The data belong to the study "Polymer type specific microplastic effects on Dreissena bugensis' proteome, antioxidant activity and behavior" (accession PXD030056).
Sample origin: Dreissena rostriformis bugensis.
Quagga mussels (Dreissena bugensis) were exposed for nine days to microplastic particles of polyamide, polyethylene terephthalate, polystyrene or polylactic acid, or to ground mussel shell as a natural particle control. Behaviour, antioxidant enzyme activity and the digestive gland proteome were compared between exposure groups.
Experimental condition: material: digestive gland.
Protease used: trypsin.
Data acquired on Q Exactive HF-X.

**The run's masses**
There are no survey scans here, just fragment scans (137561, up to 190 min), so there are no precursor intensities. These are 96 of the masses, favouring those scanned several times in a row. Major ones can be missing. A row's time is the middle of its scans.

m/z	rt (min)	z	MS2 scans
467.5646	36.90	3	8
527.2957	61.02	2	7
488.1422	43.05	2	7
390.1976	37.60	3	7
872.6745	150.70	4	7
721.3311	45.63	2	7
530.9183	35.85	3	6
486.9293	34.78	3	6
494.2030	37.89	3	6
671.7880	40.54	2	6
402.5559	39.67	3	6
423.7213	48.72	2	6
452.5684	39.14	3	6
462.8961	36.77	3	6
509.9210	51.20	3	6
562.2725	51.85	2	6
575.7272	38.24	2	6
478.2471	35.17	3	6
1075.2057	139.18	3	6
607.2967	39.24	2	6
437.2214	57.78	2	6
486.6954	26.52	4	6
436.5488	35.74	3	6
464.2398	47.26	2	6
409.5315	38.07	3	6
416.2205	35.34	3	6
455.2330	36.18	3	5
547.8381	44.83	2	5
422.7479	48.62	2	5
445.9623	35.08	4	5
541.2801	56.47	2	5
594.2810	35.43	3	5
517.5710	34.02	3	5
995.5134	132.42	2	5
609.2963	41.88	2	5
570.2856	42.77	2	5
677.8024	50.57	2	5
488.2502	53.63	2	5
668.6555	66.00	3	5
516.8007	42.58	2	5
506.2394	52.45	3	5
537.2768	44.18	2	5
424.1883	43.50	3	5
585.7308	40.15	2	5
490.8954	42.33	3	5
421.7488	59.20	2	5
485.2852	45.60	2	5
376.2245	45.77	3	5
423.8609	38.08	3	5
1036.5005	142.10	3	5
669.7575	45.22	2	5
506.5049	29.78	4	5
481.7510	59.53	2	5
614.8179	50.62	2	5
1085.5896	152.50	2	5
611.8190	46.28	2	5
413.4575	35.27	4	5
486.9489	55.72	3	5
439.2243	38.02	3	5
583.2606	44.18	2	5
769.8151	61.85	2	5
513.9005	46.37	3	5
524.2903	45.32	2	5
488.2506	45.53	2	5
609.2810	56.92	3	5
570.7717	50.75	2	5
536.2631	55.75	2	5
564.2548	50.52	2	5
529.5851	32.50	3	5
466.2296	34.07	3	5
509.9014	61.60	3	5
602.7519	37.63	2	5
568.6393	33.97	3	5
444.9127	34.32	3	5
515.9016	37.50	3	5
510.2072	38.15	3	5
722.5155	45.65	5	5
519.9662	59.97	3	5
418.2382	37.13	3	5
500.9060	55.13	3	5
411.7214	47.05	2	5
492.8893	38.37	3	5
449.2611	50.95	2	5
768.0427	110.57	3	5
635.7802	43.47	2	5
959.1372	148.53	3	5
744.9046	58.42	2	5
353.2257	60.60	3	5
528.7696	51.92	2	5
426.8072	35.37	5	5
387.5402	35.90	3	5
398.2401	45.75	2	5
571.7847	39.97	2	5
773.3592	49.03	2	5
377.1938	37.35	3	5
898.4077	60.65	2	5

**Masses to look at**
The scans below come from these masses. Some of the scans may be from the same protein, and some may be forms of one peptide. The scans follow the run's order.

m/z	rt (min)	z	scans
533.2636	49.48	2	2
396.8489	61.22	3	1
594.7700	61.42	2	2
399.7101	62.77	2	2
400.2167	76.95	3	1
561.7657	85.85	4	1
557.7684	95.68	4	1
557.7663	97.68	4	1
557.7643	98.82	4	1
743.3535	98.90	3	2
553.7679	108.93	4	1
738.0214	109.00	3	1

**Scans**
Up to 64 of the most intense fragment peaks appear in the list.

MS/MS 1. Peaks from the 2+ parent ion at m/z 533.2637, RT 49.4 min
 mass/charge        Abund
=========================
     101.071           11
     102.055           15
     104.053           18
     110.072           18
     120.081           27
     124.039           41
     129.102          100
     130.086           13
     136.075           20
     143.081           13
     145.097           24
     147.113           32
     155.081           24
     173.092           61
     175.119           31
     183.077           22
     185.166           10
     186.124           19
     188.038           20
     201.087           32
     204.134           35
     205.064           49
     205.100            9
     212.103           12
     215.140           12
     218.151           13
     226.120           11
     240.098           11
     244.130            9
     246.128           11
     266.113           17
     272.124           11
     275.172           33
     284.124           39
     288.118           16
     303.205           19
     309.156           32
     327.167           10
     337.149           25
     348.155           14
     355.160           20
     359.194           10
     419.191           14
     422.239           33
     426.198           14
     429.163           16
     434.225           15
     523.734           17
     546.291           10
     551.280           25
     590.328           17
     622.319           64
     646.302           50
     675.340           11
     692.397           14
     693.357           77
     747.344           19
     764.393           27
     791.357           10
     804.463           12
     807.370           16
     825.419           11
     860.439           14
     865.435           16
Assignments: y1 +K = 147.11, y2 +G = 204.13, y3 +A = 275.17, y4 +F = 422.24, y5 +E = 551.28, y6 +A = 622.32, y7 +A = 693.36, y8 +A = 764.39, y9 +T = 865.44, b2 +EA = 201.09, b8 = 791.36, y1-18 = 129.10, y1-17 = 130.09, y2-18 = 186.12, y7-18 = 675.34, b2-18 = 183.08, b3-18 = 284.12, b4-18 = 355.16, b5-18 = 426.20, a1 = 102.06, a2 = 173.09, AA internal = 143.08, ATA-18 internal = 226.12, ATA internal = 244.13, AAE internal = 272.12, AEF internal = 348.16, AAEF internal = 419.19, imm. F = 120.08
Possible sequences:
1) EATAAAEFAGK, probability 99%

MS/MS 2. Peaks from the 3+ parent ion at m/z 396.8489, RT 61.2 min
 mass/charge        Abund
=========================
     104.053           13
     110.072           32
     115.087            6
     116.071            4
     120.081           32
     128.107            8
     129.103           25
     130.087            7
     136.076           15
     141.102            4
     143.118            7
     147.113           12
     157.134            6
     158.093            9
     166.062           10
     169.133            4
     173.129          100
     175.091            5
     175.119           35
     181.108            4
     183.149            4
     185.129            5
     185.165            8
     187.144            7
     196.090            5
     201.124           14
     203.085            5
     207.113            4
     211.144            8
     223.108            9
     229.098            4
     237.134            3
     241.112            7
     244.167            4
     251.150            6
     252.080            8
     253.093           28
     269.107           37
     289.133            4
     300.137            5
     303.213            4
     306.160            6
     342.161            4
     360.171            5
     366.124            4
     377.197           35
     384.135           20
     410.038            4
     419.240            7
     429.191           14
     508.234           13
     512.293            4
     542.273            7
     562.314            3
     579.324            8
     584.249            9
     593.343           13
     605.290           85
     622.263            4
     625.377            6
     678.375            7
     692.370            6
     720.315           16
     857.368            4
Assignments: y1 +R = 175.12, y2 +M = 306.16, y3 +A = 377.20, y4 +M = 508.23, y5 +P = 605.29, y6 +D = 720.32, y7 +H = 857.37, y7^2 = 429.19, b2 +SI = 201.12, b5 +MHD = 584.25, y1-17 = 158.09, y2-17 = 289.13, y3-17 = 360.17, a2 = 173.13, MA-28 internal = 175.09, MA internal = 203.09, PM internal = 229.10, MH-28 internal = 241.11, HD internal = 253.09, MH internal = 269.11, PMA internal = 300.14, MHD internal = 384.14, imm. M = 104.05, imm. H = 110.07
Possible sequences:
1) SIMHDPMAMR, probability 99%

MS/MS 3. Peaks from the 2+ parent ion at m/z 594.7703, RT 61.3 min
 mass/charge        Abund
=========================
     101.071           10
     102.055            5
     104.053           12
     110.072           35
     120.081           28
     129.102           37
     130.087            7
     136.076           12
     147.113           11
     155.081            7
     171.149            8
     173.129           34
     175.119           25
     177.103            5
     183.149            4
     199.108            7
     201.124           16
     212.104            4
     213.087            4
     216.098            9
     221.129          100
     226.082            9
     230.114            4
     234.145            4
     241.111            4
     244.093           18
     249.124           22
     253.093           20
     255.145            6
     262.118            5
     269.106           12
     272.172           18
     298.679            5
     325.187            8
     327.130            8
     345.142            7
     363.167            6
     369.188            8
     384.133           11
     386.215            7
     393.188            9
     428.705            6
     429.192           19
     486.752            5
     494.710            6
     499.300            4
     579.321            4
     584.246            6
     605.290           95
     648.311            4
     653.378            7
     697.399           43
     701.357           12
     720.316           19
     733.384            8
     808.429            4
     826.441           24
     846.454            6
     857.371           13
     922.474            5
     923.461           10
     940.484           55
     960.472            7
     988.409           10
Same neutral mass as scan 2, in a different charge state and at about the same time. Shared peaks include that scan's b2, b5, y1, y5, y6, y7 and y7^2.
Assignments: y1 +R = 175.12, y5 = 605.29, y6 +D = 720.32, y7 +H = 857.37, y7^2 = 429.19, y8 +M = 988.41, y8^2 = 494.71, b2 +SI = 201.12, b5 +MHD = 584.25, a2 = 173.13, MHD internal = 384.13, imm. M = 104.05, imm. H = 110.07
Possible sequences:
1) SIMHDPMAMR, probability 99%

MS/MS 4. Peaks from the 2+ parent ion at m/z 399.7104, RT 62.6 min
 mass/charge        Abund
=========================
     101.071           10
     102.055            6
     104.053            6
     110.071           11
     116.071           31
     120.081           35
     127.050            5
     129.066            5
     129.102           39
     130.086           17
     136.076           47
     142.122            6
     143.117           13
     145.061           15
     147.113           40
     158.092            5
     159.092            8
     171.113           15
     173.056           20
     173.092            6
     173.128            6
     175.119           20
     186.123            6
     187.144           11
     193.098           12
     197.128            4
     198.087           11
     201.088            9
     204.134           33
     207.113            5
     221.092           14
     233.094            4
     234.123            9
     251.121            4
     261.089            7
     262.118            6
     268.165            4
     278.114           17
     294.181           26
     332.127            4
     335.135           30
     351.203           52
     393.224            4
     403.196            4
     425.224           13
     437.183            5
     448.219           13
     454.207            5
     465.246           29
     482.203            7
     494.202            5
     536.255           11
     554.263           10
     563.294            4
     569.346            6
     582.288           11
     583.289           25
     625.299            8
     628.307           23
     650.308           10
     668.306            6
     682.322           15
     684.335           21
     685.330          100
Assignments: y1 +K = 147.11, y2 +G = 204.13, y3 +F = 351.20, y4 +N = 465.25, y5 +Y = 628.31, y6 +G = 685.33, b2 +LG = 171.11, b4 +YN = 448.22, y1-18 = 129.10, y1-17 = 130.09, y2-18 = 186.12, y6-17 = 668.31, a2 = 143.12, GY-28 internal = 193.10, GY internal = 221.09, NF-28 internal = 234.12, NF internal = 262.12, YN internal = 278.11, GYN internal = 335.14, GYNF internal = 482.20, imm. F = 120.08, imm. Y = 136.08
Possible sequences:
1) LGYNFGK, probability 99%

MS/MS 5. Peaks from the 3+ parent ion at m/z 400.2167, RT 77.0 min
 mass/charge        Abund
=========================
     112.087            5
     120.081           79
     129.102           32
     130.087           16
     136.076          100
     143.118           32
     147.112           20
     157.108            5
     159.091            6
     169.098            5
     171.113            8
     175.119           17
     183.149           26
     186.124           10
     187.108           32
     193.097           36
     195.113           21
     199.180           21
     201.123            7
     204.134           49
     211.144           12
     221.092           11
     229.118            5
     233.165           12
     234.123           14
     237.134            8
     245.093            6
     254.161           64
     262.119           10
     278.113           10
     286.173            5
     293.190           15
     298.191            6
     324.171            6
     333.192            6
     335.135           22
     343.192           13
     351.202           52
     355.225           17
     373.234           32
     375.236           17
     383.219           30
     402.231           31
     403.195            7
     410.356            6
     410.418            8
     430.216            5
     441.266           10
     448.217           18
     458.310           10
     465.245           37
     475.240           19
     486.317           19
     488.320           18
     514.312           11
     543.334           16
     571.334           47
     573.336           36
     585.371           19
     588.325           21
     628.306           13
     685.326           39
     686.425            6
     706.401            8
Compared with scan 4, the neutral mass is about 400.22 Da heavier. The peaks in common include that scan's y1, y2, y3, y4, y5 and y6. Moved by the same mass: scan 4's b2 to 571.33 (b5 here).
Assignments: y1 +K = 147.11, y2 +G = 204.13, y3 +F = 351.20, y4 +N = 465.25, y5 +Y = 628.31, y6 +G = 685.33, b2 +RP = 254.16, b4 +FL = 514.31, b5 +G = 571.33, b5^2 = 286.17, y1-18 = 129.10, y1-17 = 130.09, y2-18 = 186.12, y2-17 = 187.11, y3-18 = 333.19, y4-17 = 448.22, b2-17 = 237.13, b3-18 = 383.22, a3 = 373.23, a4 = 486.32, LG-28 internal = 143.12, LG internal = 171.11, GY-28 internal = 193.10, GY internal = 221.09, NF-28 internal = 234.12, NF internal = 262.12, YN internal = 278.11, GYN internal = 335.14, imm. R-17 = 112.09, imm. F = 120.08, imm. Y = 136.08
Possible sequences:
1) RPFLGYNFGK, probability 99%

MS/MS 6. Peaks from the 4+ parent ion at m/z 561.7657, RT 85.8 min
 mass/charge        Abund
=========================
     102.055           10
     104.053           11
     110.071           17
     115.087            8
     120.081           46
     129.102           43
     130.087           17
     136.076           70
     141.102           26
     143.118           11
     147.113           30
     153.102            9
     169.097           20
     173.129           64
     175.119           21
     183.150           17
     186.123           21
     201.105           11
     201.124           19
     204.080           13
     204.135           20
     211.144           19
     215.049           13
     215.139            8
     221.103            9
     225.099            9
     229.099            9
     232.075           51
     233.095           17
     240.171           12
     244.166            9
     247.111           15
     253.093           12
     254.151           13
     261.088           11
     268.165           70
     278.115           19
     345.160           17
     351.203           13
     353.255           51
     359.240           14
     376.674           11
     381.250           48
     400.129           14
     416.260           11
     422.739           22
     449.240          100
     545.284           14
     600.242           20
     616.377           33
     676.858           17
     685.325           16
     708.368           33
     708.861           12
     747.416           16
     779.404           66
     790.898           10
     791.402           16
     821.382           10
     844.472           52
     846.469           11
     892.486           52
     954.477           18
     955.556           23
Against scan 5, the neutral mass is about 1045.41 Da heavier. Shared peaks include scan 5's y1, y2, y3 and y6.
Assignments: y1 +K = 147.11, y2 +G = 204.14, y3 +F = 351.20, y6 +GYN = 685.33, y12^2 = 708.86, b2 +SI = 201.12, b5 +M[+15.9949]HD = 600.24, y1-18 = 129.10, y1-17 = 130.09, y2-18 = 186.12, y12-64^2 = 676.86, a2 = 173.13, M[+15.9949]HD internal = 400.13, imm. M = 104.05, imm. H = 110.07, imm. F = 120.08, imm. Y = 136.08
Possible sequences:
1) SIM[+15.9949]HDPMAM[+15.9949]RPFLGYNFGK, probability 75%
2) SIMHDPM[+15.9949]AM[+15.9949]RPFLGYNFGK, probability 10%
3) SIM[+15.9949]HDPM[+15.9949]AMRPFLGYNFGK, probability 5%
Too few site-determining ions to place the modification firmly.

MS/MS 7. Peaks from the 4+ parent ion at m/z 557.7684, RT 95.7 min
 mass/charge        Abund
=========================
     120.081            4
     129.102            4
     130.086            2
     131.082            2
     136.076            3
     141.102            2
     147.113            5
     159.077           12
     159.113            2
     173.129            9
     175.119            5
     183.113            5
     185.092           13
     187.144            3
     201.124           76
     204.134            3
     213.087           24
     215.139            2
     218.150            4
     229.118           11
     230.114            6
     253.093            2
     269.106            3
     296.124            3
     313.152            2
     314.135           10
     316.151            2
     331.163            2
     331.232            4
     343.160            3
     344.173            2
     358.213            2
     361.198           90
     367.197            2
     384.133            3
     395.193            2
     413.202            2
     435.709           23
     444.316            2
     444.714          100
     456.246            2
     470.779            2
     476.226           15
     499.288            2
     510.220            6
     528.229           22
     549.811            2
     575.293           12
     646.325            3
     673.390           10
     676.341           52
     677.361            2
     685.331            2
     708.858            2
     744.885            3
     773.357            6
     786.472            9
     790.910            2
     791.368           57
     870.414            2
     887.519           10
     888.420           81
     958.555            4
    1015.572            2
Compared with scan 5, the neutral mass is about 1029.42 Da heavier. Shared peaks include that scan's y1, y2 and y6.
Assignments: y1 +K = 147.11, y2 +G = 204.13, y6 = 685.33, y12^2 = 708.86, b2 +SI = 201.12, y1-18 = 129.10, y1-17 = 130.09, b2-18 = 183.11, a2 = 173.13, imm. F = 120.08, imm. Y = 136.08
Possible sequences:
1) SIMHDPMAM[+15.9949]RPFLGYNFGK, probability 80%
2) SIMHDPM[+15.9949]AMRPFLGYNFGK, probability 5%
Too few site-determining ions to place the modification firmly.

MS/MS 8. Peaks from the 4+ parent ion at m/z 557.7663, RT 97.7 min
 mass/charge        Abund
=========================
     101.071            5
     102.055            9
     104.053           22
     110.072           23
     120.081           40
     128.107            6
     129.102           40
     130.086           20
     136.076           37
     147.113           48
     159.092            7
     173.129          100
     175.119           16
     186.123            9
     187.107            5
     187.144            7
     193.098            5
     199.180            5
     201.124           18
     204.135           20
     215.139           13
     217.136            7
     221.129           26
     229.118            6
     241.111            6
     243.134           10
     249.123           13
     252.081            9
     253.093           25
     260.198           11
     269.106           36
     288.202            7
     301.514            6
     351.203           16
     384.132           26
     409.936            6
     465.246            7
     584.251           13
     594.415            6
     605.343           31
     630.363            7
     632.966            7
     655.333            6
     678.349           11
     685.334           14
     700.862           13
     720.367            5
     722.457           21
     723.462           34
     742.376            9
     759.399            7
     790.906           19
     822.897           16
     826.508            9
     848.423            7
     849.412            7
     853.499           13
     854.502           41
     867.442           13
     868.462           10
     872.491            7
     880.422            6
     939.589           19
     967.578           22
Against scan 5, this peptide measures about 1029.41 Da heavier. Recurring here: scan 5's y1, y2, y3, y4 and y6.
Assignments: y1 +K = 147.11, y2 +G = 204.14, y3 +F = 351.20, y4 +N = 465.25, y6 +GY = 685.33, y12^2 = 700.86, y15^2 +DPM[+15.9949] = 880.42, y16^3 +H = 632.97, b2 +SI = 201.12, b5 +MHD = 584.25, y1-18 = 129.10, y1-17 = 130.09, y2-18 = 186.12, y2-17 = 187.11, y15-64^2 = 848.42, a2 = 173.13, MH-28 internal = 241.11, HD internal = 253.09, MH internal = 269.11, MHD internal = 384.13, imm. M = 104.05, imm. H = 110.07, imm. F = 120.08, imm. Y = 136.08
Possible sequences:
1) SIMHDPM[+15.9949]AMRPFLGYNFGK, probability 95%

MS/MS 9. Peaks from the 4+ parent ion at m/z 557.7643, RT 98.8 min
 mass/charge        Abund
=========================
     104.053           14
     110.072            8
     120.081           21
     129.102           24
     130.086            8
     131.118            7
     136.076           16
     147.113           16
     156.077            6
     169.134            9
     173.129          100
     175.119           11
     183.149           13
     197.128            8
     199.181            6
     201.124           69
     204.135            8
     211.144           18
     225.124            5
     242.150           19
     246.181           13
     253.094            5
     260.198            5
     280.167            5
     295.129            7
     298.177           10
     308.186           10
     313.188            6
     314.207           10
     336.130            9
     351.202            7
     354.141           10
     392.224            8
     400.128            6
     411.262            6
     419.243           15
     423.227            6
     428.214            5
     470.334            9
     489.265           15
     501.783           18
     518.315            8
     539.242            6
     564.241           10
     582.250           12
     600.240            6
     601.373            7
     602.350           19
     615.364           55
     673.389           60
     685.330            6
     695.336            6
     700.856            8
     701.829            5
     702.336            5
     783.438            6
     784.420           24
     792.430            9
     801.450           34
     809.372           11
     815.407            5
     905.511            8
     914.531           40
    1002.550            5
Same precursor as scan 8. A modification may sit on another residue here, which would move the fragments between the two sites. Shared peaks include that scan's b2, y1, y2, y3, y6 and y12^2.
Assignments: y1 +K = 147.11, y2 +G = 204.14, y3 +F = 351.20, y6 +GYN = 685.33, y12^2 = 700.86, b2 +SI = 201.12, b5 +M[+15.9949]HD = 600.24, y1-18 = 129.10, y1-17 = 130.09, a2 = 173.13, M[+15.9949]HD internal = 400.13, imm. M = 104.05, imm. H = 110.07, imm. F = 120.08, imm. Y = 136.08
Possible sequences:
1) SIM[+15.9949]HDPMAMRPFLGYNFGK, probability 60%
2) SIMHDPM[+15.9949]AMRPFLGYNFGK, probability 25%
Too few site-determining ions to place the modification firmly.

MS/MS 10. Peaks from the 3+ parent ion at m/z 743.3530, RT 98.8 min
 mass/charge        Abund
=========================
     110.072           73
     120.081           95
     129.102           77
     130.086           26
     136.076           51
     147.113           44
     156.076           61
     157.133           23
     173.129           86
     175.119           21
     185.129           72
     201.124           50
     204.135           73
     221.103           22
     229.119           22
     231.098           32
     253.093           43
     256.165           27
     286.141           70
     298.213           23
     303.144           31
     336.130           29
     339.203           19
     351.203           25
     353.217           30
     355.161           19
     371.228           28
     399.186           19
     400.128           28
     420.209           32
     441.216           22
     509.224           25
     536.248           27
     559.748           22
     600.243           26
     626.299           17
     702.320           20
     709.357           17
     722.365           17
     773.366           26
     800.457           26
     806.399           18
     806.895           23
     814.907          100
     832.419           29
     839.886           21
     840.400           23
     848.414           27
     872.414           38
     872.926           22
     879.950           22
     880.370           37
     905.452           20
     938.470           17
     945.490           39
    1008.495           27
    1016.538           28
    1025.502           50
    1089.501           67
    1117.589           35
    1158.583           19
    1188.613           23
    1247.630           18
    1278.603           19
Same neutral mass as scan 8, at another charge. A modification may sit on another residue here, which would move the fragments between the two sites. Shared peaks include that scan's b2, y1, y2 and y3.
Assignments: y1 +K = 147.11, y2 +G = 204.14, y3 +F = 351.20, y8 = 945.49, y14^2 = 814.91, y15^2 +D = 872.41, b2 +SI = 201.12, b5 +M[+15.9949]HD = 600.24, y1-18 = 129.10, y1-17 = 130.09, y9-17 = 1025.50, y14-17^2 = 806.40, b5-64 = 536.25, a2 = 173.13, M[+15.9949]HD internal = 400.13, imm. H = 110.07, imm. F = 120.08, imm. Y = 136.08, y14-17^2 13C = 806.90
Possible sequences:
1) SIM[+15.9949]HDPMAMRPFLGYNFGK, probability 90%
Likely interfering peptide: IAIATALNQAVSEGK, charge 2, m/z 743.42; its peaks: b2 = 185.13, b3 = 298.21, y4 = 420.21, y8 = 832.42, y10 = 1016.54, y11 = 1117.59

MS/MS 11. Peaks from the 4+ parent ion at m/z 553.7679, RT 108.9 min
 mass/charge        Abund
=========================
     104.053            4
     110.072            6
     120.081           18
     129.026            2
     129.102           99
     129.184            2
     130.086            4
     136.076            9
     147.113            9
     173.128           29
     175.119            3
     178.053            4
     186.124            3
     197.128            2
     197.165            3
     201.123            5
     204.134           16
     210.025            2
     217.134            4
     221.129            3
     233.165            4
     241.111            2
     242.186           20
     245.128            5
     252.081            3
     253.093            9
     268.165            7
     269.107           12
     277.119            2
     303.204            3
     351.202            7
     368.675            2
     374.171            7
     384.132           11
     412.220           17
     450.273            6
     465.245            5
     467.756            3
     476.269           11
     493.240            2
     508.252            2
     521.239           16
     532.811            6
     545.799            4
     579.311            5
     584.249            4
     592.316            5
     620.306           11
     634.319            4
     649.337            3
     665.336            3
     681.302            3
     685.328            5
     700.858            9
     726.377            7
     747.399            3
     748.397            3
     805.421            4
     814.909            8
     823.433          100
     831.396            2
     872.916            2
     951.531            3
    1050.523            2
Compared with scan 8, the neutral mass is about 15.99 Da lighter. Recurring here: that scan's b2, b5, y1, y2, y3, y4, y6 and y12^2.
Assignments: y1 +K = 147.11, y2 +G = 204.13, y3 +F = 351.20, y4 +N = 465.25, y6 +GY = 685.33, y11^2 = 665.34, y12^2 +A = 700.86, y14^2 +PM = 814.91, b2 +SI = 201.12, b5 +MHD = 584.25, b6 +P = 681.30, y1-18 = 129.10, y1-17 = 130.09, y2-18 = 186.12, a2 = 173.13, MHD internal = 384.13, imm. M = 104.05, imm. H = 110.07, imm. F = 120.08, imm. Y = 136.08
Possible sequences:
1) SIMHDPMAMRPFLGYNFGK, probability 99%

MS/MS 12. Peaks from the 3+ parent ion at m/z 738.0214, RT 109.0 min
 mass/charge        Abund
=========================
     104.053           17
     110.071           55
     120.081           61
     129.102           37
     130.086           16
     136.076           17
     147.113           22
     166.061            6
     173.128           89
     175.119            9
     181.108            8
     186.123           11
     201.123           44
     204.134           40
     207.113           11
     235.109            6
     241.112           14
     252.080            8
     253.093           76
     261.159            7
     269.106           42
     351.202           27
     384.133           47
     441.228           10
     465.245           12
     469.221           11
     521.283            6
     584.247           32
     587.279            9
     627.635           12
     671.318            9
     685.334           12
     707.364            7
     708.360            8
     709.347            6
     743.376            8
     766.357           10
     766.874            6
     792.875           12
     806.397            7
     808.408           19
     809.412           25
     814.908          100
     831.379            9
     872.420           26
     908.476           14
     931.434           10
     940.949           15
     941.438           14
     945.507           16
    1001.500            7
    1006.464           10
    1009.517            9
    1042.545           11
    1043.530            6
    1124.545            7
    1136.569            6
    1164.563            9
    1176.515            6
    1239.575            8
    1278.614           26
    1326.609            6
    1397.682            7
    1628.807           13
The same neutral mass as scan 11, at another charge and at about the same time. Recurring here: scan 11's b2, b5, y1, y2, y3, y4, y6 and y14^2.
Assignments: y1 +K = 147.11, y2 +G = 204.13, y3 +F = 351.20, y4 +N = 465.25, y6 +GY = 685.33, y9 +PFL = 1042.55, y14 = 1628.81, y14^2 = 814.91, y15^2 +D = 872.42, y16^2 +H = 940.95, y16^3 = 627.64, y17^2 +M = 1006.46, y17^3 = 671.32, b2 +SI = 201.12, b4 +MH = 469.22, b5 +D = 584.25, b14^2 = 792.88, b16^2 +YN = 931.43, y1-18 = 129.10, y1-17 = 130.09, y2-18 = 186.12, y14-17^2 = 806.40, a2 = 173.13, a4 = 441.23, MH-28 internal = 241.11, HD internal = 253.09, FL internal = 261.16, MH internal = 269.11, MHD internal = 384.13, PMAMR internal = 587.28, imm. M = 104.05, imm. H = 110.07, imm. F = 120.08, imm. Y = 136.08
Possible sequences:
1) SIMHDPMAMRPFLGYNFGK, probability 99%

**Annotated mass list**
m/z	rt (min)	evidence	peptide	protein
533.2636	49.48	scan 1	EATAAAEFAGK	phosphoenolpyruvate carboxykinase (GTP) (A0A9D4E6I1)
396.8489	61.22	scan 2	SIMHDPMAMR	phosphoenolpyruvate carboxykinase (GTP) (A0A9D4E6I1)
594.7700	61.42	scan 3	SIMHDPMAMR	phosphoenolpyruvate carboxykinase (GTP) (A0A9D4E6I1)
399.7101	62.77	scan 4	LGYNFGK	phosphoenolpyruvate carboxykinase (GTP) (A0A9D4E6I1)
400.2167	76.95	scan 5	RPFLGYNFGK	phosphoenolpyruvate carboxykinase (GTP) (A0A9D4E6I1)
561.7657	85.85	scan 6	SIM[+15.9949]HDPMAM[+15.9949]RPFLGYNFGK (site uncertain)	phosphoenolpyruvate carboxykinase (GTP) (A0A9D4E6I1)
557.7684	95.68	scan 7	SIMHDPMAM[+15.9949]RPFLGYNFGK (site uncertain)	phosphoenolpyruvate carboxykinase (GTP) (A0A9D4E6I1)
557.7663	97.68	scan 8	SIMHDPM[+15.9949]AMRPFLGYNFGK	phosphoenolpyruvate carboxykinase (GTP) (A0A9D4E6I1)
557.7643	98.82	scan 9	SIM[+15.9949]HDPMAMRPFLGYNFGK (site uncertain)	phosphoenolpyruvate carboxykinase (GTP) (A0A9D4E6I1)
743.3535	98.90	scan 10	SIM[+15.9949]HDPMAMRPFLGYNFGK	phosphoenolpyruvate carboxykinase (GTP) (A0A9D4E6I1)
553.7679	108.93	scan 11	SIMHDPMAMRPFLGYNFGK	phosphoenolpyruvate carboxykinase (GTP) (A0A9D4E6I1)
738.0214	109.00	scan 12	SIMHDPMAMRPFLGYNFGK	phosphoenolpyruvate carboxykinase (GTP) (A0A9D4E6I1)

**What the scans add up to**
- Scans 1, 2, 3, 4, 5, 6, 7, 8, 9, 10, 11 and 12: 5 peptides of phosphoenolpyruvate carboxykinase (GTP) (DPMN_174514, A0A9D4E6I1, Dreissena polymorpha). These scans cover residues 484-513 of its 650 residues.